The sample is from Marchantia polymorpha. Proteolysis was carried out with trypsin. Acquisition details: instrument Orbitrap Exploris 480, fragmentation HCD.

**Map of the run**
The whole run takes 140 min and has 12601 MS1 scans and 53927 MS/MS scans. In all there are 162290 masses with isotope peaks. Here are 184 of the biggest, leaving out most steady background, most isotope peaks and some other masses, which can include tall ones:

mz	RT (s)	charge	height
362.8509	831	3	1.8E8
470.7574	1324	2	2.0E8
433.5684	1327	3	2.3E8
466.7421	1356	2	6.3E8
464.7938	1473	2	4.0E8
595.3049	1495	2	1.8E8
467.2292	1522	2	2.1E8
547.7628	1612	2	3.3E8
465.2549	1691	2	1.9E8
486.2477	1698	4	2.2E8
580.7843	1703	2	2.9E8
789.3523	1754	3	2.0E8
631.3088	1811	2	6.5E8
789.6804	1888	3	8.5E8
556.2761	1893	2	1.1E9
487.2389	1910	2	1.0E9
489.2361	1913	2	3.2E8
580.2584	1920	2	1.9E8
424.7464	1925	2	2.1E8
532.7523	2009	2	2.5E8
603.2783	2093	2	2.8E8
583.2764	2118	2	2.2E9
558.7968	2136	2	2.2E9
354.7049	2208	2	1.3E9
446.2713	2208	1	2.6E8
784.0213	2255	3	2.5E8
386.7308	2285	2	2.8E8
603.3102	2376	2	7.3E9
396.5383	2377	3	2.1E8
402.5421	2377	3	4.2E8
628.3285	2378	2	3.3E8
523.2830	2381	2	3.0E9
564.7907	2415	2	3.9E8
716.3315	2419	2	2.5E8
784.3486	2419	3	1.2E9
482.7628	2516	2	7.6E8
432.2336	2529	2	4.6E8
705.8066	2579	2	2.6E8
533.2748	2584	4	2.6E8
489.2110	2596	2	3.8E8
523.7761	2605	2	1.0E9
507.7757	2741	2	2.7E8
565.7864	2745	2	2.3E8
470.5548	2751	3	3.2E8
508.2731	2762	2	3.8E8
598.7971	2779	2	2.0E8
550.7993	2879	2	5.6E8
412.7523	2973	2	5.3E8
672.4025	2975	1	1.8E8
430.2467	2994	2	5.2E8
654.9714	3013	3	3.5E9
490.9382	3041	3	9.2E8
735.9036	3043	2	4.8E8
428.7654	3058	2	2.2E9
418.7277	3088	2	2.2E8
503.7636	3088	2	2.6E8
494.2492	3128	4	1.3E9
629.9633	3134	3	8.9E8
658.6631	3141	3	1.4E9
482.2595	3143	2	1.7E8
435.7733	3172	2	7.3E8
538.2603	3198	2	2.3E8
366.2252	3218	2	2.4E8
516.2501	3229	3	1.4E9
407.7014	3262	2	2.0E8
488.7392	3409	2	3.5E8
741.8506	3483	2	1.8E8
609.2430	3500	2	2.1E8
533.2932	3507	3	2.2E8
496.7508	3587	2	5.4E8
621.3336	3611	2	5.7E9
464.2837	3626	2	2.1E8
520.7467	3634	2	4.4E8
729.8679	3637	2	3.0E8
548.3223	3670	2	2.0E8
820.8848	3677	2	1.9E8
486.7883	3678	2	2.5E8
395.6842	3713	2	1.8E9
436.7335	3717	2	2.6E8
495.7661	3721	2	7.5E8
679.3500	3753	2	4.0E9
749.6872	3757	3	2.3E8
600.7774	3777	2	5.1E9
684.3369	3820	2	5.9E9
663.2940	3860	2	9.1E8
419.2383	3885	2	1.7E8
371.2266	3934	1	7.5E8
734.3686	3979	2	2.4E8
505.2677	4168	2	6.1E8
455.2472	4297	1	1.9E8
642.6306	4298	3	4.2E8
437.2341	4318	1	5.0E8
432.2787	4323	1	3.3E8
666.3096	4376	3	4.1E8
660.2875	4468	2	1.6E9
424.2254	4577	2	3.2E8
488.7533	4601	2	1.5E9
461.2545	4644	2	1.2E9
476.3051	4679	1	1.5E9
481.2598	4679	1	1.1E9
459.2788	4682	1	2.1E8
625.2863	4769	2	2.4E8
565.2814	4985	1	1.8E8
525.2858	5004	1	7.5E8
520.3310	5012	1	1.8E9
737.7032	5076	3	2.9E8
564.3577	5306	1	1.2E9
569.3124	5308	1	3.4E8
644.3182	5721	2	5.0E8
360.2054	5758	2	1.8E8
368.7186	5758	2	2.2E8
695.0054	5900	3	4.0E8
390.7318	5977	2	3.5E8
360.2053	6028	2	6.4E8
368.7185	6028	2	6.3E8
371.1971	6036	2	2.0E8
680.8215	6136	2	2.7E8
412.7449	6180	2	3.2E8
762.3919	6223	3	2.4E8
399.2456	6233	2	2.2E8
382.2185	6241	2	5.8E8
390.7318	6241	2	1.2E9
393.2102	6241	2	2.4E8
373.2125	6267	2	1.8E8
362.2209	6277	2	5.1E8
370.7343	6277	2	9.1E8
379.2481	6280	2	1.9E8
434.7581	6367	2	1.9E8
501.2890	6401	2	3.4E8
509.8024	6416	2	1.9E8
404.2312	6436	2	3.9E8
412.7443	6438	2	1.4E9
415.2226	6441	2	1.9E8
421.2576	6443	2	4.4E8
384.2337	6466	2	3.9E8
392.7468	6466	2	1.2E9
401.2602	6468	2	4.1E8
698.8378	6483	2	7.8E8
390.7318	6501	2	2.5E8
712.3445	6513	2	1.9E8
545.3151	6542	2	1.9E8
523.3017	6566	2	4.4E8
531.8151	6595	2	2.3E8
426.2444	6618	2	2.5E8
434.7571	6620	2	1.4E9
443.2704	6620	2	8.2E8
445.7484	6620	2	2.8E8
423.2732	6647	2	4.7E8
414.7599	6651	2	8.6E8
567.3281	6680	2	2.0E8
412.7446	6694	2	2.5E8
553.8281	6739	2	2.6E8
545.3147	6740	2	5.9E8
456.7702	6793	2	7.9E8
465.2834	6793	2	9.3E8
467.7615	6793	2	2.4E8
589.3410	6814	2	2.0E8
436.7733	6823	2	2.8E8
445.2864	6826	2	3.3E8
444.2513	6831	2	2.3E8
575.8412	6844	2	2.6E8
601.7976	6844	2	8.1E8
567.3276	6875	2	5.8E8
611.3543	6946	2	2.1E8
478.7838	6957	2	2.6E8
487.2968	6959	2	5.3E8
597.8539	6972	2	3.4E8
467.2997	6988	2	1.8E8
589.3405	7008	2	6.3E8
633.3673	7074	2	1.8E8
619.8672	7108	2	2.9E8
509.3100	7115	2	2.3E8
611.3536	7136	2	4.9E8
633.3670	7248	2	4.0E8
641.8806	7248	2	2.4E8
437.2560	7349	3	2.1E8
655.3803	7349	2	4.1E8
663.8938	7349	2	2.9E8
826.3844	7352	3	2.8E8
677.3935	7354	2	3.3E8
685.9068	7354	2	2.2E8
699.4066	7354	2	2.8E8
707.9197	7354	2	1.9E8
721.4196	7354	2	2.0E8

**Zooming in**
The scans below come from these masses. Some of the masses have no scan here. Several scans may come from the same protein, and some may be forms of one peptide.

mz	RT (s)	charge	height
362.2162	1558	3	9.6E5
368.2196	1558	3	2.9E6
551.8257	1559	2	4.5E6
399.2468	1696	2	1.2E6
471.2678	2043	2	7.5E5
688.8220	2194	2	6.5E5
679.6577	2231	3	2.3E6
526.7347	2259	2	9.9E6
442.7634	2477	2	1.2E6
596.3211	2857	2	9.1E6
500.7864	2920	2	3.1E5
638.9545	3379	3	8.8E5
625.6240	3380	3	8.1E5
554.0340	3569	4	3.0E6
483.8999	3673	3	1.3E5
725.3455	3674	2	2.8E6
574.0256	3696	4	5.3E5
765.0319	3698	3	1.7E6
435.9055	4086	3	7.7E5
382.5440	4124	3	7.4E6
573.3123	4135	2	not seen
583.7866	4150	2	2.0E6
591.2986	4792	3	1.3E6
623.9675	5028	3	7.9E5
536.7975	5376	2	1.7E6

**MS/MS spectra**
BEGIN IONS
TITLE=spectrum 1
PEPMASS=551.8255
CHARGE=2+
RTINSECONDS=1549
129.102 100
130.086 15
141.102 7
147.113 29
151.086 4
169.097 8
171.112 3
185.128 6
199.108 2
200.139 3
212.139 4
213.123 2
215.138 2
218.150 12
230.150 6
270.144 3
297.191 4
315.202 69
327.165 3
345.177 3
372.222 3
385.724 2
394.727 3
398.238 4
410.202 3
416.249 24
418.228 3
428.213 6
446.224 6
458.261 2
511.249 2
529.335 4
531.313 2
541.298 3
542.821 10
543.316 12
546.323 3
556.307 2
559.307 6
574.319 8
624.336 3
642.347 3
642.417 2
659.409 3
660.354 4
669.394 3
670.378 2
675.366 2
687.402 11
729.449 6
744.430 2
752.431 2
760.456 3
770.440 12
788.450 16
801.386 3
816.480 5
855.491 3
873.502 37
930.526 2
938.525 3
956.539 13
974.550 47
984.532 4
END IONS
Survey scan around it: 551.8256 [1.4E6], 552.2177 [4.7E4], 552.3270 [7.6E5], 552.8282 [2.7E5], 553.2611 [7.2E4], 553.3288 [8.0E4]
Rank 1: KTGSSLITPAK (0.99)
Protein: Nop domain-containing protein (AXG93_3105s1200, A0A176WKQ4)
Peaks accounted for: 129.102: y1-18 | 130.086: y1-17 | 141.102: int(PA-28) | 147.113: y1 | 169.097: int(PA) | 171.112: int(TP-28) | 199.108: int(TP) | 200.139: y2-18 | 212.139: b2-18 | 213.123: b2-17 | 215.138: int(IT) | 218.150: y2 | 230.150: b2 | 270.144: b3-17 | 297.191: y3-18 | 315.202: y3 | 345.177: int(GSSL) | 385.724: b8-18^2 | 394.727: b8^2 | 398.238: y4-18 | 416.249: y4 | 529.335: y5 | 542.821: precursor-18^2 | 543.316: precursor-17^2 | 546.323: a6 | 556.307: b6-18 | 574.319: b6 | 642.417: y6 | 659.409: a7 | 669.394: b7-18 | 670.378: b7-17 | 687.402: b7 | 729.449: y7 | 760.456: a8 | 770.440: b8-18 | 788.450: b8 | 816.480: y8 | 855.491: y9-18 | 873.502: y9 | 938.525: b10-18 | 956.539: b10 | 974.550: y10

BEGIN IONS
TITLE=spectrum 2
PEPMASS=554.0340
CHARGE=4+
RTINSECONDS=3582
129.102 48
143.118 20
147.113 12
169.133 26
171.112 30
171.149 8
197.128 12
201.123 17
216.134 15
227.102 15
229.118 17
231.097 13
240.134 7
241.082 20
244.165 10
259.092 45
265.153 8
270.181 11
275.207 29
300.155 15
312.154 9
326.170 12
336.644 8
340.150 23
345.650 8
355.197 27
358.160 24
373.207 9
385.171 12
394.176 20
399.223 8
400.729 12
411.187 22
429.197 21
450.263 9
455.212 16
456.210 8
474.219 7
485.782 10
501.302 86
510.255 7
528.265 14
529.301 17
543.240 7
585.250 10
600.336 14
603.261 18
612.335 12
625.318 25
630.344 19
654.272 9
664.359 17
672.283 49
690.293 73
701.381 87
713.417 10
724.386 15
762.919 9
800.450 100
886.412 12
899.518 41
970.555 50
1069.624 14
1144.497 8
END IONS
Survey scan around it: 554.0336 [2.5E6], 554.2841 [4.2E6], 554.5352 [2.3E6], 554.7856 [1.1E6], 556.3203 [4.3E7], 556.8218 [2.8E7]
Rank 1: SKEEESPVEEVAVVAEPEKK (0.99)
Protein: Nop domain-containing protein (AXG93_3105s1200, A0A176WKQ4)
Peaks accounted for: 129.102: y1-18 | 143.118: int(VA-28) | 147.113: y1 | 169.133: int(PV-28) | 171.112: int(VA) | 197.128: int(PV) | 201.123: int(VE-28) | 216.134: b2 | 227.102: int(EP) | 229.118: int(VE) | 231.097: int(EE-28) | 241.082: int(EE-18) | 259.092: int(EE) | 270.181: int(VAV) | 275.207: y2 | 300.155: int(EVA) | 326.170: int(PVE) | 336.644: b6-18^2 | 340.150: int(VEE-18) | 345.650: b6^2 | 355.197: int(PEK) | 358.160: int(VEE) | 385.171: b7-18^2 | 394.176: b7^2 | 399.223: int(EVAV) | 400.729: y7^2 | 429.197: int(EEVA) | 450.263: y8^2 | 455.212: int(PVEE) | 456.210: b4-18 | 474.219: b4 | 485.782: y9^2 | 501.302: y4 | 585.250: b5-18 | 603.261: b5 | 612.335: y5-18 | 625.318: int(PVEEVA) | 630.344: y5 | 664.359: y12^2 | 672.283: b6-18 | 690.293: b6 | 701.381: y6 | 800.450: y7 | 886.412: b8 | 899.518: y8 | 970.555: y9 | 1069.624: y10 | 1144.497: b10

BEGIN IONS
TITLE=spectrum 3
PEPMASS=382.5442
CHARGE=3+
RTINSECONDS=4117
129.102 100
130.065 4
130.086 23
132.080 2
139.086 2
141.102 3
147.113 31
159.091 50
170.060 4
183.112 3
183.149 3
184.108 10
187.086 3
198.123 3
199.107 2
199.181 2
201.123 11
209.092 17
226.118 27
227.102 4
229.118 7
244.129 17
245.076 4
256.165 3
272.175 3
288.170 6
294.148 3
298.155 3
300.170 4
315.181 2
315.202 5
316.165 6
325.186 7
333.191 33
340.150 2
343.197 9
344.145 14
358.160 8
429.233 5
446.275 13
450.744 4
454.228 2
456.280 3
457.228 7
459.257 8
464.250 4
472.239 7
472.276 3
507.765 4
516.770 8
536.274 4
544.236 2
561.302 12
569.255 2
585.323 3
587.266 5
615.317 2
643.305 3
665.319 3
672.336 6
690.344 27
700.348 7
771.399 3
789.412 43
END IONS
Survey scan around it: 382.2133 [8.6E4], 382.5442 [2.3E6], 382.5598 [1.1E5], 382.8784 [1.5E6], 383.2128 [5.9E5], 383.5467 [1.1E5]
Rank 1: LDKVEDLWK (0.99)
Protein: Nop domain-containing protein (AXG93_3105s1200, A0A176WKQ4)
Peaks accounted for: 129.102: y1-18 | 130.086: y1-17 | 147.113: y1 | 159.091: W immonium | 201.123: a2 | 229.118: b2 | 244.129: int(DK) | 245.076: int(ED) | 272.175: int(LW-28) | 300.170: int(LW) | 315.181: y2-18 | 316.165: y2-17 | 333.191: y2 | 340.150: int(EDL-18) | 343.197: int(DKV) | 344.145: int(VED) | 358.160: int(EDL) | 446.275: y3 | 450.744: y7-17^2 | 456.280: b4 | 457.228: int(VEDL) | 459.257: y7^2 | 472.239: int(DKVE) | 507.765: y8-18^2 | 516.770: y8^2 | 544.236: int(EDLW) | 561.302: y4 | 585.323: b5 | 672.336: y5-18 | 690.344: y5 | 700.348: b6 | 771.399: y6-18 | 789.412: y6

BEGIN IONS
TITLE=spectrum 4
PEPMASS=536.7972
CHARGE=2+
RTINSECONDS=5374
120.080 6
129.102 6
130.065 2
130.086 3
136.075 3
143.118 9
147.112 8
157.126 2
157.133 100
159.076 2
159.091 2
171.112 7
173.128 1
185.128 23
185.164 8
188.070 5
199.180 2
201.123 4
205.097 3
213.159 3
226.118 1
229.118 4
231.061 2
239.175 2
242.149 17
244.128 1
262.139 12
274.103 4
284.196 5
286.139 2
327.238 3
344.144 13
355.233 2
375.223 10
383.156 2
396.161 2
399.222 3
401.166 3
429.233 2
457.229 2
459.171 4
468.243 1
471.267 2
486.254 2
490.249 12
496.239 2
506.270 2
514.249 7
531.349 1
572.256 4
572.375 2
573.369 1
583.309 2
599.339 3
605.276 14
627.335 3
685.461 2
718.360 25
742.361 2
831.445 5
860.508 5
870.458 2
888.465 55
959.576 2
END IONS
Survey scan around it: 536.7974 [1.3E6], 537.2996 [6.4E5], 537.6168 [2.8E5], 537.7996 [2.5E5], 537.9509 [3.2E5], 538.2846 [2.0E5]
Rank 1: AIGLLDDLDK (0.99)
Protein: Nop domain-containing protein (AXG93_3105s1200, A0A176WKQ4)
Peaks accounted for: 129.102: y1-18 | 130.086: y1-17 | 143.118: int(IG-28) | 147.112: y1 | 157.133: a2 | 171.112: int(IG) | 185.128: b2 | 201.123: int(LD-28) | 229.118: int(LD) | 231.061: int(DD) | 242.149: b3 | 244.128: y2-18 | 262.139: y2 | 284.196: int(IGL) | 327.238: a4 | 344.144: int(LDD) | 355.233: b4 | 375.223: y3 | 399.222: int(GLLD) | 457.229: int(LLDD) | 459.171: int(DDLD) | 490.249: y4 | 605.276: y5 | 718.360: y6 | 831.445: y7 | 870.458: y8-18 | 888.465: y8

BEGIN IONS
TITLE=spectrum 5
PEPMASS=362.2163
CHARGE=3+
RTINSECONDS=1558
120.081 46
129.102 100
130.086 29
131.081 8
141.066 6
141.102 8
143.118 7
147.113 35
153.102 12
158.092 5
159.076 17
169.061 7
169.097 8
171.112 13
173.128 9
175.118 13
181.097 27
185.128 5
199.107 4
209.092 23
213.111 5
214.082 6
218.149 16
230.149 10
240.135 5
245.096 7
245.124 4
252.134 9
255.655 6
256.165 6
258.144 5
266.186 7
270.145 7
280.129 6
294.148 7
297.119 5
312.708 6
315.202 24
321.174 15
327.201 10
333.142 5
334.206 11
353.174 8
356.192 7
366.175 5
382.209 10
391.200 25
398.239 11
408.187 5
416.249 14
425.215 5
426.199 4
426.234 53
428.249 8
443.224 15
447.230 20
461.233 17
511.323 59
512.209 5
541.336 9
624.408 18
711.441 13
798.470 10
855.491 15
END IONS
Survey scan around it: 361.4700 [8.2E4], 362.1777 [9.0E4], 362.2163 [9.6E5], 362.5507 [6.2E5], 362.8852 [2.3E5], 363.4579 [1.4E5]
Relative to scan 1, the neutral mass is about 18.01 Da lighter. The peaks in common include scan 1's b2, y1, y2 and y3. Moved by the same mass: that scan's y4 to 398.239, y5 to 511.323, y6 to 624.408, y7 to 711.441, y8 to 798.470.
Rank 1: KTGSSLIT[-18.0106]PAK (0.60)
Protein: Nop domain-containing protein (AXG93_3105s1200, A0A176WKQ4), if the peptide is right
Peaks accounted for: 129.102: y1-18 | 130.086: y1-17 | 147.113: y1 | 218.149: y2 | 230.149: b2 | 252.134: int(T[-18.0106]PA) | 256.165: y5^2 | 270.145: b3-17 | 312.708: y6^2 | 315.202: y3 | 333.142: int(TGSS) | 356.192: b4-18 | 398.239: y4 | 428.249: y9^2 | 443.224: b5-18 | 461.233: b5 | 511.323: y5 | 624.408: y6 | 711.441: y7 | 798.470: y8 | 855.491: y9

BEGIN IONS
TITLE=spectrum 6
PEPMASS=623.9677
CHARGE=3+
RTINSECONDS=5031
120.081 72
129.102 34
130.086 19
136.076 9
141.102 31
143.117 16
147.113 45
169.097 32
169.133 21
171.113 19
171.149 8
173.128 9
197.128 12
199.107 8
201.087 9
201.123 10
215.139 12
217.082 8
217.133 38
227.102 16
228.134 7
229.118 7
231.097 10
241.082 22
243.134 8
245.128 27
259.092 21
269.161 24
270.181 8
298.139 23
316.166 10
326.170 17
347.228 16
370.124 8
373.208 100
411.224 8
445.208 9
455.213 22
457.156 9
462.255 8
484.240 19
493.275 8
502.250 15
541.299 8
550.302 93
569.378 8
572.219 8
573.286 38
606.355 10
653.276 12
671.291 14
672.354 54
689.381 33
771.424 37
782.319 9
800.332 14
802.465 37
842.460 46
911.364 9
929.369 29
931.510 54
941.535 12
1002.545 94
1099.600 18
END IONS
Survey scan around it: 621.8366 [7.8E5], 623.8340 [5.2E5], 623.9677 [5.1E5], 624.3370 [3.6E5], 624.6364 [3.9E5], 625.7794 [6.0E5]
Rank 1: EEESPVEEVAVVAEPEK (0.99)
Protein: Nop domain-containing protein (AXG93_3105s1200, A0A176WKQ4)
Peaks accounted for: 129.102: y1-18 | 130.086: y1-17 | 147.113: y1 | 231.097: a2 | 241.082: b2-18 | 259.092: b2 | 270.181: int(VAV) | 298.139: int(AEP) | 326.170: int(PVE) | 370.124: b3-18 | 373.208: y3 | 455.213: int(PVEE) | 457.156: b4-18 | 484.240: y4-18 | 502.250: y4 | 572.219: b5 | 573.286: y5 | 653.276: b6-18 | 671.291: b6 | 672.354: y6 | 771.424: y7 | 782.319: b7-18 | 800.332: b7 | 842.460: y8 | 911.364: b8-18 | 929.369: b8 | 941.535: y9
Probably mixed in: FPAELNLDTVK/2 at m/z 623.83, with 245.128: b2 | 316.166: b3 | 347.228: y3 | 445.208: b4 | 462.255: y4 | 689.381: y6 | 802.465: y7 | 931.510: y8 | 1002.545: y9 | 1099.600: y10

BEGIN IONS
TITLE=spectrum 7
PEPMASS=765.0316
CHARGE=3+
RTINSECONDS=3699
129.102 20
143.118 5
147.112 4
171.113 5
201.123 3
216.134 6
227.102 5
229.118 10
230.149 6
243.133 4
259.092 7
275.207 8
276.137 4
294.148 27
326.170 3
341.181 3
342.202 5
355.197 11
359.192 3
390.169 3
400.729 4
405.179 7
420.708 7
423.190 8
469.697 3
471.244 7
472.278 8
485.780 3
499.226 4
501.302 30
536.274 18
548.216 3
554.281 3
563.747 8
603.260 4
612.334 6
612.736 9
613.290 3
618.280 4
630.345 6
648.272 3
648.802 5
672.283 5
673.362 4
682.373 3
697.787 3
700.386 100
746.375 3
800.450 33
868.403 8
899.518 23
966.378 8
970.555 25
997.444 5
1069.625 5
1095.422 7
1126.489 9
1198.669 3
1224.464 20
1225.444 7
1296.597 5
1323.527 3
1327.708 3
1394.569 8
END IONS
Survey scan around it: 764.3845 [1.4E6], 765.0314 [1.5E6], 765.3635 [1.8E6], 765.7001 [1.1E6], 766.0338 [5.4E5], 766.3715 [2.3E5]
Compared with scan 2, this peptide measures about 79.97 Da heavier. The peaks in common include scan 2's y4, y5, y7, y7^2, y8, y9, y9^2 and y10. Shifted by that mass: scan 2's b8 to 966.378, b10 to 1224.464.
Rank 1: SKEEES[+79.9663]PVEEVAVVAEPEKK (0.98)
Protein: Nop domain-containing protein (AXG93_3105s1200, A0A176WKQ4)
Peaks accounted for: 129.102: y1-18 | 143.118: int(VA-28) | 147.112: y1 | 171.113: int(VA) | 201.123: int(VE-28) | 216.134: b2 | 227.102: int(EP) | 229.118: int(VE) | 259.092: int(EE) | 275.207: y2 | 326.170: int(PVE) | 355.197: int(PEK) | 400.729: y7^2 | 485.780: y9^2 | 499.226: b9-98^2 | 501.302: y4 | 548.216: b9^2 | 554.281: int(PVEEV) | 563.747: b10-98^2 | 603.260: b5 | 612.334: y5-18 | 612.736: b10^2 | 630.345: y5 | 648.802: b12-98^2 | 672.283: b6-98 | 697.787: b12^2 | 800.450: y7 | 868.403: b8-98 | 899.518: y8 | 966.378: b8 | 970.555: y9 | 997.444: b9-98 | 1069.625: y10 | 1095.422: b9 | 1126.489: b10-98 | 1198.669: y11 | 1224.464: b10 | 1296.597: b12-98 | 1323.527: b11 | 1327.708: y12 | 1394.569: b12

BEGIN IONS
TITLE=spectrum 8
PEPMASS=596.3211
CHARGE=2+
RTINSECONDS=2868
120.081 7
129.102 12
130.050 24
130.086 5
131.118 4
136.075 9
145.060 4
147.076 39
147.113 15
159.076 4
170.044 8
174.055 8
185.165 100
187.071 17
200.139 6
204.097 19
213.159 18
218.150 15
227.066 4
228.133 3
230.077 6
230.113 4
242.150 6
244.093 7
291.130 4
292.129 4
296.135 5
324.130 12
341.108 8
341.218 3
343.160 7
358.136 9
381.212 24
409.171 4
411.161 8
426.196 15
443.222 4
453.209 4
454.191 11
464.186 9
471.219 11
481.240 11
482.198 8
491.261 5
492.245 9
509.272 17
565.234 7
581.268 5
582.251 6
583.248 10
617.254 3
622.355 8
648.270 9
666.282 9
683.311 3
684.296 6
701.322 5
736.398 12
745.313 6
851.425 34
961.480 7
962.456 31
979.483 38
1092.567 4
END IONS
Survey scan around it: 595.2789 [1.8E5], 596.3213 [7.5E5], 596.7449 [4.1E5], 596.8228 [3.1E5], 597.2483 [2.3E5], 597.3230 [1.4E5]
Rank 1: VIQDNIQYAK (0.99)
Protein: Nop domain-containing protein (AXG93_3105s1200, A0A176WKQ4)
Peaks accounted for: 129.102: y1-18 | 130.086: y1-17 | 136.075: Y immonium | 147.113: y1 | 185.165: a2 | 200.139: y2-18 | 213.159: b2 | 218.150: y2 | 228.133: int(NI) | 230.077: int(DN) | 242.150: int(IQ) | 244.093: int(QD) | 292.129: int(QY) | 341.218: b3 | 343.160: int(DNI) | 358.136: int(QDN) | 381.212: y3 | 471.219: int(IQDN) | 481.240: y8-18^2 | 491.261: y4-18 | 492.245: y4-17 | 509.272: y4 | 622.355: y5 | 736.398: y6 | 851.425: y7 | 961.480: y8-18 | 962.456: y8-17 | 979.483: y8 | 1092.567: y9

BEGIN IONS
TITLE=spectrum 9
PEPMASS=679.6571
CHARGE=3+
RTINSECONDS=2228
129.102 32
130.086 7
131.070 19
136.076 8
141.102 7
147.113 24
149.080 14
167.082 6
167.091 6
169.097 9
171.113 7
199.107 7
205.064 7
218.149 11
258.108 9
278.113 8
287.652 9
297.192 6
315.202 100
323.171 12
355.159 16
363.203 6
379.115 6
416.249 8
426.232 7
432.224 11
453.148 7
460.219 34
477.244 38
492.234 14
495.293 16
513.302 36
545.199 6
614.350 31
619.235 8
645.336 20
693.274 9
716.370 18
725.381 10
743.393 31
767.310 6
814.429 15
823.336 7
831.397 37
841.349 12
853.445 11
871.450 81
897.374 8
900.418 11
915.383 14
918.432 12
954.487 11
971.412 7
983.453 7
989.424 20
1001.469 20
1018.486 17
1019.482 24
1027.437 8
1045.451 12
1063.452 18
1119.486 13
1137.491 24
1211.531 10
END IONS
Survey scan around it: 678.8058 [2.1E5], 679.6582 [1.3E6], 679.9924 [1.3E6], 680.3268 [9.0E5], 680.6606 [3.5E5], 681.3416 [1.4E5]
Rank 1: KAYNPAADSTM[+15.9949]GAETPTPAK (0.99)
Protein: Nop domain-containing protein (AXG93_3105s1200, A0A176WKQ4)
Peaks accounted for: 129.102: y1-18 | 130.086: y1-17 | 136.076: Y immonium | 141.102: int(PA-28) | 147.113: y1 | 169.097: int(PA) | 171.113: int(TP-28) | 199.107: int(TP) | 205.064: int(M[+15.9949]G) | 218.149: y2 | 258.108: int(AAD) | 278.113: int(YN) | 287.652: b5^2 | 297.192: y3-18 | 315.202: y3 | 323.171: b6^2 | 355.159: int(PAAD) | 363.203: b3 | 416.249: y4 | 460.219: b4-17 | 477.244: b4 | 495.293: y5-18 | 513.302: y5 | 614.350: y6 | 645.336: b6 | 716.370: b7 | 725.381: y7-18 | 743.393: y7 | 814.429: y8 | 831.397: b8 | 853.445: y9-18 | 871.450: y9 | 900.418: b9-18 | 918.432: b9 | 954.487: y10-64 | 1001.469: b10-18 | 1018.486: y10 | 1019.482: b10

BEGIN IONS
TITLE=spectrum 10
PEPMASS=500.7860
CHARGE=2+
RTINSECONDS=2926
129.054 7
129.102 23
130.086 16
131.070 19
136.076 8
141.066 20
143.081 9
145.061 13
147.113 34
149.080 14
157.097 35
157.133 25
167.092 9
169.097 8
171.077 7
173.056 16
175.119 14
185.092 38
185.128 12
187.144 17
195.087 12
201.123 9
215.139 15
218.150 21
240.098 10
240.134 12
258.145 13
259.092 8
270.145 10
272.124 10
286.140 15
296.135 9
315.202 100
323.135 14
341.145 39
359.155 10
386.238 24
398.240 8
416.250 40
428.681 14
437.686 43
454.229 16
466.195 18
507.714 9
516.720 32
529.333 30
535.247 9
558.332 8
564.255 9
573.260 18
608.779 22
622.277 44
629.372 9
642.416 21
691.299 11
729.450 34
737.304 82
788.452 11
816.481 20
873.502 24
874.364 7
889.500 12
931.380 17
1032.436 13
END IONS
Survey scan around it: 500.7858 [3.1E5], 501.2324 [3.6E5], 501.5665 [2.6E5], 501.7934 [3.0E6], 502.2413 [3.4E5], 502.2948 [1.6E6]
Relative to scan 1, this peptide measures about 102.08 Da lighter. Recurring here: that scan's y2, y3, y4, y5, y6, y7, y8 and y9.
Rank 1: [+26.0157]-TGSSLITPAK (0.85)
Protein: Nop domain-containing protein (AXG93_3105s1200, A0A176WKQ4)
Peaks accounted for: 129.102: y1-18 | 130.086: y1-17 | 145.061: int(GS) | 147.113: y1 | 157.097: a2 | 169.097: int(PA) | 185.092: b2 | 187.144: int(IT-28) | 201.123: y2-17 | 215.139: int(IT) | 218.150: y2 | 270.145: int(TPA) | 272.124: b3 | 315.202: y3 | 341.145: b4-18 | 359.155: b4 | 398.240: y4-18 | 416.250: y4 | 454.229: b5-18 | 529.333: y5 | 642.416: y6 | 729.450: y7 | 816.481: y8 | 873.502: y9

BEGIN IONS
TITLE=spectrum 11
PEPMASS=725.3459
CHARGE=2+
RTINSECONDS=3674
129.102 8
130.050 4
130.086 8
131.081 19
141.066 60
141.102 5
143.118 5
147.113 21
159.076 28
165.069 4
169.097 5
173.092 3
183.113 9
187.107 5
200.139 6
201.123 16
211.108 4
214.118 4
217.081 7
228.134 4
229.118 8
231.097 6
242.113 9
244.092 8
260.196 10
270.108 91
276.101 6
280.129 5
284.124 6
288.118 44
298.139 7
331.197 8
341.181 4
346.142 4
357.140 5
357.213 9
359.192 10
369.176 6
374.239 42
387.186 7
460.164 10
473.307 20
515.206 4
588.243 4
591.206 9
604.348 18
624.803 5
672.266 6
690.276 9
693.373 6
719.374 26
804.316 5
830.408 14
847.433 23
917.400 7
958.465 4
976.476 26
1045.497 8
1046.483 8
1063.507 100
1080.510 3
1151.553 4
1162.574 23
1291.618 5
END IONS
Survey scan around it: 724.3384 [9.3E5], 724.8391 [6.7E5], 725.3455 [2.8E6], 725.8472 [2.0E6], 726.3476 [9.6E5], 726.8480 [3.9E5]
Rank 1: GTEVSEQDMVNIK (0.99)
Protein: Nop domain-containing protein (AXG93_3105s1200, A0A176WKQ4)
Peaks accounted for: 129.102: y1-18 | 130.086: y1-17 | 131.081: a2 | 141.066: b2-18 | 147.113: y1 | 159.076: b2 | 169.097: int(VS-18) | 187.107: int(VS) | 200.139: int(NI-28) | 201.123: int(EV-28) | 211.108: int(EV-18) | 214.118: int(VN) | 217.081: int(SE) | 228.134: int(NI) | 229.118: int(EV) | 231.097: int(TE) | 244.092: int(QD) | 260.196: y2 | 270.108: b3-18 | 288.118: b3 | 346.142: int(DMV) | 357.213: y3-17 | 359.192: a4 | 369.176: b4-18 | 374.239: y3 | 387.186: b4 | 460.164: int(SEQD) | 473.307: y4 | 604.348: y5 | 719.374: y6 | 830.408: y7-17 | 847.433: y7 | 958.465: y8-18 | 976.476: y8 | 1045.497: y9-18 | 1046.483: y9-17 | 1063.507: y9 | 1162.574: y10 | 1291.618: y11

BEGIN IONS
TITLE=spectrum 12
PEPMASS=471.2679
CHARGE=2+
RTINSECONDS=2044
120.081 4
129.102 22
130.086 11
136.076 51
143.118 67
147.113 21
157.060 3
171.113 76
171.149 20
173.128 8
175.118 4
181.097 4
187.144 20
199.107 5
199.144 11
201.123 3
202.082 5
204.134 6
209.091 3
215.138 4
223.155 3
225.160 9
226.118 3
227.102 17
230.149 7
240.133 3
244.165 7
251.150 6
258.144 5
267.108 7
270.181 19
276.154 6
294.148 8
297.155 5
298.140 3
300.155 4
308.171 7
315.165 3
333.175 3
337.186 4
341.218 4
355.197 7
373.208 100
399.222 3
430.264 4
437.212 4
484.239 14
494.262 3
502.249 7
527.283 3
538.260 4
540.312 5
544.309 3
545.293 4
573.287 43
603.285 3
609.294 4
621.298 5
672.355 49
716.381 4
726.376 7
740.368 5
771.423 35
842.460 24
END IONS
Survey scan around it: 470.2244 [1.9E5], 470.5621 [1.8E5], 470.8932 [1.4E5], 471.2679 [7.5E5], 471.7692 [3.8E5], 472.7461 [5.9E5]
Compared with scan 6, the neutral mass is about 928.36 Da lighter. The peaks in common include that scan's y1, y3, y4, y5, y6, y7 and y8.
Rank 1: VAVVAEPEK (0.99)
Protein: Nop domain-containing protein (AXG93_3105s1200, A0A176WKQ4)
Peaks accounted for: 129.102: y1-18 | 130.086: y1-17 | 143.118: a2 | 147.113: y1 | 171.113: b2 | 171.149: int(VV-28) | 199.107: int(EP-28) | 199.144: int(VV) | 209.091: int(EP-18) | 227.102: int(EP) | 258.144: y2-18 | 270.181: b3 | 276.154: y2 | 298.140: int(AEP) | 300.155: int(VAE) | 341.218: int(AVVA) | 355.197: y3-18 | 373.208: y3 | 399.222: int(VVAE) | 484.239: y4-18 | 502.249: y4 | 573.287: y5 | 672.355: y6 | 771.423: y7 | 842.460: y8

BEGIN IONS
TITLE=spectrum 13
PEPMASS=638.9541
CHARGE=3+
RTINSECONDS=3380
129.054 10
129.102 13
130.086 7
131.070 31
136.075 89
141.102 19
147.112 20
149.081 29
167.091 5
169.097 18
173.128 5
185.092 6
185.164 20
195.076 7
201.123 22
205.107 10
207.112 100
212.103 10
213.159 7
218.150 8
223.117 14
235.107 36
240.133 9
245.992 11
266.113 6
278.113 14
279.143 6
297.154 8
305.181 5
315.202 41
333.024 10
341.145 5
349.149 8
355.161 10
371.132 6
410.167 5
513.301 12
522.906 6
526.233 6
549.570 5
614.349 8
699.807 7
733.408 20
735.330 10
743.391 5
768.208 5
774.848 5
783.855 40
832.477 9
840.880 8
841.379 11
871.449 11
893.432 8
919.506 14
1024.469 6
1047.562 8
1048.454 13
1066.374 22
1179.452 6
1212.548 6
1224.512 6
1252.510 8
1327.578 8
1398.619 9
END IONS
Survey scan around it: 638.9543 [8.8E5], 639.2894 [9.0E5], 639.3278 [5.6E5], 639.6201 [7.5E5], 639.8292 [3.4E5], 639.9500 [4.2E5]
Compared with scan 9, the neutral mass is about 122.11 Da lighter. Recurring here: that scan's y1, y2, y3, y5 and y6.
Rank 1: AYNPAADSTMGAETPTPAK with a sodium ion in place of a proton (+21.982 Da); the site is not settled (0.90)
Protein: Nop domain-containing protein (AXG93_3105s1200, A0A176WKQ4)
Peaks accounted for: 129.102: y1-18 | 130.086: y1-17 | 136.075: Y immonium | 141.102: int(PA-28) | 147.112: y1 | 169.097: int(PA) | 201.123: y2-17 | 207.112: a2 | 212.103: int(NP) | 218.150: y2 | 235.107: b2 | 240.133: int(PAA) | 278.113: int(YN) | 315.202: y3 | 349.149: b3 | 355.161: int(PAAD) | 513.301: y5 | 522.906: y16^3 | 614.349: y6 | 699.807: y14^2 | 735.330: y15^2 | 774.848: y16-18^2 | 783.855: y16^2 | 840.880: y17^2 | 841.379: y17^2+i | 893.432: y9 | 1024.469: y10 | 1212.548: y12 | 1327.578: y13 | 1398.619: y14

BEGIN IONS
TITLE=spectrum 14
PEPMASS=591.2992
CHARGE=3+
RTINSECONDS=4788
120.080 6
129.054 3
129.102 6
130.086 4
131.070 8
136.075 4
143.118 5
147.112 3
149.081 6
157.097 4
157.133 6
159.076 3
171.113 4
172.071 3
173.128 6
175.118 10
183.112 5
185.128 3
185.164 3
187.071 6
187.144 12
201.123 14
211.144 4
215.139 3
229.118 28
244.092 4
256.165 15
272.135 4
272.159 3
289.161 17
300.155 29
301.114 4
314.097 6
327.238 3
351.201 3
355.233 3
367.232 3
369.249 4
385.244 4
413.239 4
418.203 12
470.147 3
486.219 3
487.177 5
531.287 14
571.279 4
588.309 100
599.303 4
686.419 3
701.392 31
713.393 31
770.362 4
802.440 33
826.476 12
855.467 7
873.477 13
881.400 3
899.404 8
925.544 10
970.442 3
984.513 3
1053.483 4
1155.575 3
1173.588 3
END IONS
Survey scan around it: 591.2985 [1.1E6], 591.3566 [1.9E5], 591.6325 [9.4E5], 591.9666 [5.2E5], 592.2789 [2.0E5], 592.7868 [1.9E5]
Rank 1: LDALGEGNEATIGLENR (0.99)
Protein: Nop domain-containing protein (AXG93_3105s1200, A0A176WKQ4)
Peaks accounted for: 143.118: int(LG-28) | 157.133: int(AL-28) | 159.076: int(DA-28) | 171.113: int(LG) | 172.071: int(GN) | 175.118: y1 | 185.128: int(AL) | 187.071: int(DA) | 187.144: int(TI-28) | 201.123: a2 | 215.139: int(TI) | 229.118: b2 | 244.092: int(NE) | 272.135: y2-17 | 272.159: a3 | 289.161: y2 | 300.155: b3 | 301.114: int(EGN) | 351.201: y6^2 | 385.244: a4 | 413.239: b4 | 418.203: y3 | 531.287: y4 | 571.279: y5-17 | 588.309: y5 | 599.303: b6 | 701.392: y6 | 770.362: b8 | 802.440: y7 | 855.467: y8-18 | 873.477: y8 | 881.400: b9-18 | 899.404: b9 | 970.442: b10 | 984.513: y9-18 | 1053.483: b11-18 | 1155.575: y11-18 | 1173.588: y11
Probably mixed in: VGVVLPNVEVR/2 at m/z 590.86, with 157.097: b2 | 256.165: b3 | 355.233: b4 | 713.393: y6 | 826.476: y7 | 925.544: y8

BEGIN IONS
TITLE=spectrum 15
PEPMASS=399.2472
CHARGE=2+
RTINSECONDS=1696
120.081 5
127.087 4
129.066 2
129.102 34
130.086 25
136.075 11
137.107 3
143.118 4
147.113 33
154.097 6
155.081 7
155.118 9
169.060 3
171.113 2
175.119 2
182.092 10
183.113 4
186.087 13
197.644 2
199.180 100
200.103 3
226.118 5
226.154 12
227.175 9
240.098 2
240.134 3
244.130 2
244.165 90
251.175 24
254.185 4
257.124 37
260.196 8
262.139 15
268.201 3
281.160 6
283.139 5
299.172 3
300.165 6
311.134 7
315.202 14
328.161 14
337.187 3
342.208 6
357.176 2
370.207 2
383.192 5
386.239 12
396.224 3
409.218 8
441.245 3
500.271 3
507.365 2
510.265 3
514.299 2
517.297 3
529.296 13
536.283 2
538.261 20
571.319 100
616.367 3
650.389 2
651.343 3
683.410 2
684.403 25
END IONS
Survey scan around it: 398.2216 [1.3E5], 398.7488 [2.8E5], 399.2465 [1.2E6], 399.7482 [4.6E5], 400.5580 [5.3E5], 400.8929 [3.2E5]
Rank 1: LIGQAAPK (0.99)
Protein: Nop domain-containing protein (AXG93_3105s1200, A0A176WKQ4)
Peaks accounted for: 129.102: y1-18 | 130.086: y1-17 | 143.118: int(IG-28) | 147.113: y1 | 171.113: int(IG) | 186.087: int(GQ) | 199.180: a2 | 200.103: int(QA) | 226.154: y2-18 | 227.175: b2 | 240.134: int(AAP) | 244.165: y2 | 257.124: int(GQA) | 299.172: int(IGQ) | 315.202: y3 | 328.161: int(GQAA) | 370.207: int(IGQA) | 386.239: y4 | 514.299: y5 | 571.319: y6 | 684.403: y7

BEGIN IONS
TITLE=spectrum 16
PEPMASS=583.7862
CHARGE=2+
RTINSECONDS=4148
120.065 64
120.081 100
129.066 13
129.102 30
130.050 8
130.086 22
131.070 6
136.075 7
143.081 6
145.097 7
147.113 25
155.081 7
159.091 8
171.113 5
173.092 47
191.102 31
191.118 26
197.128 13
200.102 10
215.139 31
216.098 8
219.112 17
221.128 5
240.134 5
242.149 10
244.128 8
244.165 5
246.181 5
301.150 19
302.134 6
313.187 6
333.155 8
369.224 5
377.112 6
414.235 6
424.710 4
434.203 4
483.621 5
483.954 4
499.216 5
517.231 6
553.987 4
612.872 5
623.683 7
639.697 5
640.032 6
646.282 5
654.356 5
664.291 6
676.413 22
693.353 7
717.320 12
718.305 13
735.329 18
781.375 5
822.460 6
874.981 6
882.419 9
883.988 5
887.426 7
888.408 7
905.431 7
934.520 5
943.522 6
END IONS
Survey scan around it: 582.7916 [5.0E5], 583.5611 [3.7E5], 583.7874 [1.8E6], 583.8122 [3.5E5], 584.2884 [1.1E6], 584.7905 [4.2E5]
Rank 1: FANTTEALGAAT (0.99)
Protein: Nop domain-containing protein (AXG93_3105s1200, A0A176WKQ4)
Peaks accounted for: 120.065: y1 | 120.081: F immonium | 129.066: int(GA) | 143.081: int(AA) | 171.113: int(LG) | 173.092: y2-18 | 191.102: y2 | 191.118: a2 | 200.102: int(GAA) | 216.098: int(NT) | 219.112: b2 | 242.149: int(ALG) | 244.128: y3-18 | 301.150: y4-18 | 302.134: int(TEA) | 313.187: int(ALGA) | 333.155: b3 | 414.235: y5-18 | 434.203: b4 | 646.282: b6-18 | 664.291: b6 | 717.320: b7-18 | 718.305: b7-17 | 735.329: b7 | 887.426: b9-18 | 888.408: b9-17 | 905.431: b9

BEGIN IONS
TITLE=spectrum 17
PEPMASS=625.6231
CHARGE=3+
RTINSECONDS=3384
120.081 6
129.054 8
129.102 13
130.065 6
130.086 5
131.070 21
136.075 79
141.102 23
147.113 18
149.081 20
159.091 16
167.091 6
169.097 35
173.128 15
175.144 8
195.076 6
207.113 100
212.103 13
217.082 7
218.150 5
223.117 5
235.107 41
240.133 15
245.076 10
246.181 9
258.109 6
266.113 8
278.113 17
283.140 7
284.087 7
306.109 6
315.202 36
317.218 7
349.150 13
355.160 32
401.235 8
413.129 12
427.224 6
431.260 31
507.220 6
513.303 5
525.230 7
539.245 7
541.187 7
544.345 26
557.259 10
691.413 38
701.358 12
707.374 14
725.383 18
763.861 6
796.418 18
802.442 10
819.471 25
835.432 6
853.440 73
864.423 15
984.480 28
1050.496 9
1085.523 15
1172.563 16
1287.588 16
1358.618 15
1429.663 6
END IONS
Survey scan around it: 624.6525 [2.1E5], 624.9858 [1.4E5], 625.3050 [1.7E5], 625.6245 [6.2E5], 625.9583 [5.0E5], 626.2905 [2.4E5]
Relative to scan 13, this peptide measures about 39.99 Da lighter. Shared peaks include that scan's b2, b3, y1, y2, y3 and y5. Shifted by that mass: that scan's y9 to 853.440, y10 to 984.480, y12 to 1172.563, y13 to 1287.588, y14 to 1358.618.
Rank 1: AYNPAADSTMGAET[-18.0106]PTPAK (0.65); AYNPAADSTMGAE[-18.0106]TPTPAK (0.25)
The peaks do not settle the modification site.
Protein: Nop domain-containing protein (AXG93_3105s1200, A0A176WKQ4)
Peaks accounted for under the best match: 129.102: y1-18 | 130.086: y1-17 | 136.075: Y immonium | 141.102: int(PA-28) | 147.113: y1 | 169.097: int(PA) | 207.113: a2 | 212.103: int(NP) | 218.150: y2 | 235.107: b2 | 240.133: int(PAA) | 258.109: int(AAD) | 278.113: int(YN) | 283.140: int(NPA) | 315.202: y3 | 349.150: b3 | 355.160: int(PAAD) | 427.224: y9^2 | 513.303: y5 | 707.374: y7-18 | 725.383: y7 | 763.861: y16^2 | 796.418: y8 | 835.432: y9-18 | 853.440: y9 | 984.480: y10 | 1085.523: y11 | 1172.563: y12 | 1287.588: y13 | 1358.618: y14 | 1429.663: y15

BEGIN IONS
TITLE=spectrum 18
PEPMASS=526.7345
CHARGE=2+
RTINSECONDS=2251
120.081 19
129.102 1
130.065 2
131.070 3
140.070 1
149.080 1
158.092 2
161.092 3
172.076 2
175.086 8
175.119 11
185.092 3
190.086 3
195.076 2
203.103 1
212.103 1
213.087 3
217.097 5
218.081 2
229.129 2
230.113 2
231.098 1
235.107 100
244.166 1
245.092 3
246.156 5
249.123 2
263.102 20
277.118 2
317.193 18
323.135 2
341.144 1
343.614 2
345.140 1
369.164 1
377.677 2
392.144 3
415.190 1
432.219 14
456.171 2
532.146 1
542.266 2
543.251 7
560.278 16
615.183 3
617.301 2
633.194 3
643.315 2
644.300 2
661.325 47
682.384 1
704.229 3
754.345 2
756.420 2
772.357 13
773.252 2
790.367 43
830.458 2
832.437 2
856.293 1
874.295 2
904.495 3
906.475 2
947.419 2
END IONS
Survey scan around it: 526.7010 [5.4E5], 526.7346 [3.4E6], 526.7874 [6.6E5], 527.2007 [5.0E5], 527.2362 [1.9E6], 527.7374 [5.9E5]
Rank 1: DFETQDAAR (0.99)
Protein: Nop domain-containing protein (AXG93_3105s1200, A0A176WKQ4)
Peaks accounted for: 120.081: F immonium | 158.092: y1-17 | 175.119: y1 | 203.103: int(ET-28) | 212.103: int(TQ-18) | 213.087: int(ET-18) | 229.129: y2-17 | 230.113: int(TQ) | 231.098: int(ET) | 235.107: a2 | 245.092: b2-18 | 246.156: y2 | 249.123: int(FE-28) | 263.102: b2 | 277.118: int(FE) | 317.193: y3 | 345.140: int(TQD) | 392.144: b3 | 415.190: y4-17 | 432.219: y4 | 542.266: y5-18 | 543.251: y5-17 | 560.278: y5 | 643.315: y6-18 | 644.300: y6-17 | 661.325: y6 | 772.357: y7-18 | 790.367: y7

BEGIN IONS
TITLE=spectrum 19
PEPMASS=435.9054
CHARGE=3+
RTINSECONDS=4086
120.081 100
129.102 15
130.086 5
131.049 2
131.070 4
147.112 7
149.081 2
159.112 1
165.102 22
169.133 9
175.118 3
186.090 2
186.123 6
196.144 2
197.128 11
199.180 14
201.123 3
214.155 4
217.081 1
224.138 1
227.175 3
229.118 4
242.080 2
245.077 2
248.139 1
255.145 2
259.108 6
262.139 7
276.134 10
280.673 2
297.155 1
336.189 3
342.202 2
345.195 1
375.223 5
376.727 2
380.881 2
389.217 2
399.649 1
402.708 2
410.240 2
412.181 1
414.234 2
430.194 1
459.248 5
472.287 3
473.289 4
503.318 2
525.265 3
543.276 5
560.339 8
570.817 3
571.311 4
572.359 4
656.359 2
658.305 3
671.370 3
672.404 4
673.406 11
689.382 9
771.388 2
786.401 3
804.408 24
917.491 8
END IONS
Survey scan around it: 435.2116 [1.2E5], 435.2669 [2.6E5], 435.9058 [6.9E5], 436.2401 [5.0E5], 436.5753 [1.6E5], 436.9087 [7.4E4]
Rank 1: FQLLDEGKLDK (0.99)
Protein: Nop domain-containing protein (AXG93_3105s1200, A0A176WKQ4)
Peaks accounted for: 120.081: F immonium | 129.102: y1-18 | 130.086: y1-17 | 147.112: y1 | 186.123: int(GK) | 199.180: int(LL-28) | 201.123: int(LD-28) | 217.081: int(DE-28) | 227.175: int(LL) | 229.118: int(LD) | 245.077: int(DE) | 248.139: a2 | 259.108: b2-17 | 262.139: y2 | 276.134: b2 | 280.673: y5^2 | 336.189: y6-18^2 | 342.202: int(LLD) | 345.195: y6^2 | 375.223: y3 | 389.217: b3 | 402.708: y7^2 | 414.234: int(GKLD) | 430.194: int(DEGK) | 459.248: y8^2 | 503.318: y4 | 560.339: y5 | 570.817: y10-18^2 | 571.311: y10-17^2 | 671.370: y6-18 | 689.382: y6 | 786.401: y7-18 | 804.408: y7 | 917.491: y8

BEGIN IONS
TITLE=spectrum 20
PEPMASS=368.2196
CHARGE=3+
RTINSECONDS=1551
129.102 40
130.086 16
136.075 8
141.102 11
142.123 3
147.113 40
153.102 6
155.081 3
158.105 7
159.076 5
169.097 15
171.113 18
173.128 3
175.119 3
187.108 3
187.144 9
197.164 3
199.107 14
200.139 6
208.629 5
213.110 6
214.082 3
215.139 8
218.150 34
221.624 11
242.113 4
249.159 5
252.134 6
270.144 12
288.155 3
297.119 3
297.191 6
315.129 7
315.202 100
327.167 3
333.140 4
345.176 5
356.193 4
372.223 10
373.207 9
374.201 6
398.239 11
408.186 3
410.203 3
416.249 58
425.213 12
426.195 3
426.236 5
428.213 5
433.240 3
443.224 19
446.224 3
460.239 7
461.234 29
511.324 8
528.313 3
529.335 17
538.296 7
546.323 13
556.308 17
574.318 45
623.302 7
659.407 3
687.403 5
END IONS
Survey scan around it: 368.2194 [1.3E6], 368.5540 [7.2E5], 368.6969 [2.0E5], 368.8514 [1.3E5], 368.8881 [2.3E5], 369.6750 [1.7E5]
The same neutral mass as scan 1, at another charge and at about the same time. Shared peaks include scan 1's b6, b7, y1, y2, y3, y4 and y5.
Rank 1: KTGSSLITPAK (0.99)
Protein: Nop domain-containing protein (AXG93_3105s1200, A0A176WKQ4)
Peaks accounted for: 129.102: y1-18 | 130.086: y1-17 | 141.102: int(PA-28) | 147.113: y1 | 158.105: y3^2 | 159.076: int(TG) | 169.097: int(PA) | 171.113: int(TP-28) | 187.144: int(IT-28) | 199.107: int(TP) | 200.139: y2-18 | 208.629: y4^2 | 215.139: int(IT) | 218.150: y2 | 270.144: b3-17 | 288.155: int(SSL) | 297.191: y3-18 | 315.202: y3 | 333.140: int(TGSS) | 345.176: int(GSSL) | 356.193: b4-18 | 374.201: b4 | 398.239: y4-18 | 416.249: y4 | 433.240: a5 | 443.224: b5-18 | 461.234: b5 | 511.324: y5-18 | 529.335: y5 | 546.323: a6 | 556.308: b6-18 | 574.318: b6 | 659.407: a7 | 687.403: b7

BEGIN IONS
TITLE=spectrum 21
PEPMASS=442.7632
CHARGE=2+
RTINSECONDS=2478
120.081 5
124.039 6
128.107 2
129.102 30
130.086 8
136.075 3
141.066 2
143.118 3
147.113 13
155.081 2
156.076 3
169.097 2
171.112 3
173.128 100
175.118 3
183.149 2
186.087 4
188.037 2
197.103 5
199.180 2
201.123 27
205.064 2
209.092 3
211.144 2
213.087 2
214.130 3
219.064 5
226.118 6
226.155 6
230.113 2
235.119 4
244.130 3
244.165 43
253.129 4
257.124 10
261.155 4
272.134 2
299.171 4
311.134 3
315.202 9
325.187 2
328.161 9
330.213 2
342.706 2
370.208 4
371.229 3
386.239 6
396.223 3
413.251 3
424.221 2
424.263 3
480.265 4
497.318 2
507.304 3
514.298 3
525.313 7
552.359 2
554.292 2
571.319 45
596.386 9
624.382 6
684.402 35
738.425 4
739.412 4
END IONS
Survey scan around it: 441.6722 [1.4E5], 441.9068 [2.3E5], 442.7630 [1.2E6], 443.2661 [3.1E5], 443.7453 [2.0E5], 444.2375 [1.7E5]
Relative to scan 15, this peptide measures about 87.03 Da heavier. Shared peaks include scan 15's y1, y2, y3, y4, y5, y6 and y7.
Rank 1: SLIGQAAPK (0.99)
Protein: Nop domain-containing protein (AXG93_3105s1200, A0A176WKQ4)
Peaks accounted for: 129.102: y1-18 | 130.086: y1-17 | 143.118: int(IG-28) | 147.113: y1 | 169.097: int(AP) | 171.112: int(IG) | 173.128: a2 | 186.087: int(GQ) | 201.123: b2 | 226.155: y2-18 | 244.165: y2 | 257.124: int(GQA) | 299.171: int(IGQ) | 315.202: y3 | 328.161: int(GQAA) | 342.706: y7^2 | 370.208: int(IGQA) | 371.229: b4 | 386.239: y4 | 514.298: y5 | 554.292: y6-17 | 571.319: y6 | 684.402: y7

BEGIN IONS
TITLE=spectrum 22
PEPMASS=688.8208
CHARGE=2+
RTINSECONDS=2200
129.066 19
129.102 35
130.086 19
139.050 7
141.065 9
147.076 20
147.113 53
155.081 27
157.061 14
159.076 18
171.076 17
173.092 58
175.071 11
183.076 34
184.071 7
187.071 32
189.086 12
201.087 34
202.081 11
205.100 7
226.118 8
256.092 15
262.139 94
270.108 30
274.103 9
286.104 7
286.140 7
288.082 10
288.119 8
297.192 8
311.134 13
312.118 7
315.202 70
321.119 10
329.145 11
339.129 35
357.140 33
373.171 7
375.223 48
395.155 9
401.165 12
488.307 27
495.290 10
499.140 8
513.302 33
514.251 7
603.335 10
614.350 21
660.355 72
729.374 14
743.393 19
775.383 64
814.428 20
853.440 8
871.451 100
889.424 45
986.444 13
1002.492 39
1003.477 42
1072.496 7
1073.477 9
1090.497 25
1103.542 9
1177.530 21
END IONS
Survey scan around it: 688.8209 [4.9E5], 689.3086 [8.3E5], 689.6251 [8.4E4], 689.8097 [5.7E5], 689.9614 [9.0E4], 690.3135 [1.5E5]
Relative to scan 13, the neutral mass is about 538.21 Da lighter. Shared peaks include that scan's y1, y3, y5 and y6.
Rank 1: ADSTMGAETPTPAK (0.99)
Protein: Nop domain-containing protein (AXG93_3105s1200, A0A176WKQ4)
Peaks accounted for: 129.102: y1-18 | 130.086: y1-17 | 147.113: y1 | 159.076: a2 | 187.071: b2 | 256.092: b3-18 | 274.103: b3 | 297.192: y3-18 | 315.202: y3 | 357.140: b4-18 | 495.290: y5-18 | 513.302: y5 | 614.350: y6 | 743.393: y7 | 814.428: y8 | 853.440: y9-18 | 871.451: y9 | 1002.492: y10 | 1103.542: y11

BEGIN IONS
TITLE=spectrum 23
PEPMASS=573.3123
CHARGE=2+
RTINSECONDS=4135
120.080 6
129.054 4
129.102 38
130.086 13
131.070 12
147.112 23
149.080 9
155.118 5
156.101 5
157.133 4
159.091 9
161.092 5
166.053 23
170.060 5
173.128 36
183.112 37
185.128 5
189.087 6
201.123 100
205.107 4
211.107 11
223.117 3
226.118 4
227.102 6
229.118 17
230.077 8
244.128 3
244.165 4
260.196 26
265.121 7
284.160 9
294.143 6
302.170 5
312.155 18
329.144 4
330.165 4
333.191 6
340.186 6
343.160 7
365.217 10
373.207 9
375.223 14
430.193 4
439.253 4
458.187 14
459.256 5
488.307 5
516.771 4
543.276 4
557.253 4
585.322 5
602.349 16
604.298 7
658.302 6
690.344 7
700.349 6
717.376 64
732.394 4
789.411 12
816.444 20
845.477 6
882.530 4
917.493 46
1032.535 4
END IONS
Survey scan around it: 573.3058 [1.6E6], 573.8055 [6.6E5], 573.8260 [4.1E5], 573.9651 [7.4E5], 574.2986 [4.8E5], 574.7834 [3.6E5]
The same neutral mass as scan 3, at another charge and at about the same time. The peaks in common include scan 3's b5, b6, y1, y2, y5, y6, y7^2 and y8^2.
Rank 1: LDKVEDLWK (0.99)
Protein: Nop domain-containing protein (AXG93_3105s1200, A0A176WKQ4)
Peaks accounted for: 129.102: y1-18 | 130.086: y1-17 | 147.112: y1 | 159.091: W immonium | 201.123: a2 | 211.107: b2-18 | 229.118: b2 | 284.160: b5-18^2 | 333.191: y2 | 340.186: b3-17 | 439.253: b4-17 | 459.256: y7^2 | 516.771: y8^2 | 585.322: b5 | 690.344: y5 | 700.349: b6 | 789.411: y6 | 1032.535: y8

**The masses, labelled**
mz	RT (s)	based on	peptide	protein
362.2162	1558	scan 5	KTGSSLIT[-18.0106]PAK (uncertain)	Nop domain-containing protein (A0A176WKQ4), if the peptide is right
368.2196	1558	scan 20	KTGSSLITPAK	Nop domain-containing protein (A0A176WKQ4)
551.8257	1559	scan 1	KTGSSLITPAK	Nop domain-containing protein (A0A176WKQ4)
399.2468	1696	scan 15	LIGQAAPK	Nop domain-containing protein (A0A176WKQ4)
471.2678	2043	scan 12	VAVVAEPEK	Nop domain-containing protein (A0A176WKQ4)
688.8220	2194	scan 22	ADSTMGAETPTPAK	Nop domain-containing protein (A0A176WKQ4)
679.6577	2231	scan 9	KAYNPAADSTM[+15.9949]GAETPTPAK	Nop domain-containing protein (A0A176WKQ4)
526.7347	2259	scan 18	DFETQDAAR	Nop domain-containing protein (A0A176WKQ4)
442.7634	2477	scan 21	SLIGQAAPK	Nop domain-containing protein (A0A176WKQ4)
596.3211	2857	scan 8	VIQDNIQYAK	Nop domain-containing protein (A0A176WKQ4)
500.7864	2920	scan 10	[+26.0157]-TGSSLITPAK	Nop domain-containing protein (A0A176WKQ4)
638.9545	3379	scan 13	AYNPAADSTMGAETPTPAK with a sodium ion in place of a proton (+21.982 Da) (unlocalised)	Nop domain-containing protein (A0A176WKQ4)
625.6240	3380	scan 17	AYNPAADSTMGAET[-18.0106]PTPAK (site uncertain)	Nop domain-containing protein (A0A176WKQ4)
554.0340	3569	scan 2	SKEEESPVEEVAVVAEPEKK	Nop domain-containing protein (A0A176WKQ4)
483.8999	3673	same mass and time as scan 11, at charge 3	GTEVSEQDMVNIK	Nop domain-containing protein (A0A176WKQ4)
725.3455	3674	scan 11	GTEVSEQDMVNIK	Nop domain-containing protein (A0A176WKQ4)
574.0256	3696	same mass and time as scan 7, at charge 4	SKEEES[+79.9663]PVEEVAVVAEPEKK	Nop domain-containing protein (A0A176WKQ4)
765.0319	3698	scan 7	SKEEES[+79.9663]PVEEVAVVAEPEKK	Nop domain-containing protein (A0A176WKQ4)
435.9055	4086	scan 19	FQLLDEGKLDK	Nop domain-containing protein (A0A176WKQ4)
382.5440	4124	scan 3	LDKVEDLWK	Nop domain-containing protein (A0A176WKQ4)
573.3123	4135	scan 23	LDKVEDLWK	Nop domain-containing protein (A0A176WKQ4)
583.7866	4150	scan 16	FANTTEALGAAT	Nop domain-containing protein (A0A176WKQ4)
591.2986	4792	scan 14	LDALGEGNEATIGLENR	Nop domain-containing protein (A0A176WKQ4)
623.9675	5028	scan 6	EEESPVEEVAVVAEPEK	Nop domain-containing protein (A0A176WKQ4)
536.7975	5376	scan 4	AIGLLDDLDK	Nop domain-containing protein (A0A176WKQ4)

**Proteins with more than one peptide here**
- Scans 1, 2, 3, 4, 6, 7, 8, 9, 10, 11, 12, 13, 14, 15, 16, 17, 18, 19, 20, 21, 22 and 23: 18 peptides of Nop domain-containing protein (AXG93_3105s1200, A0A176WKQ4). These scans cover residues 112-137, 148-159, 261-270, 293-302, 339-351, 441-449, 468-484, 521-550 and 556-575 of its 634 residues. Scan 5 may belong here too.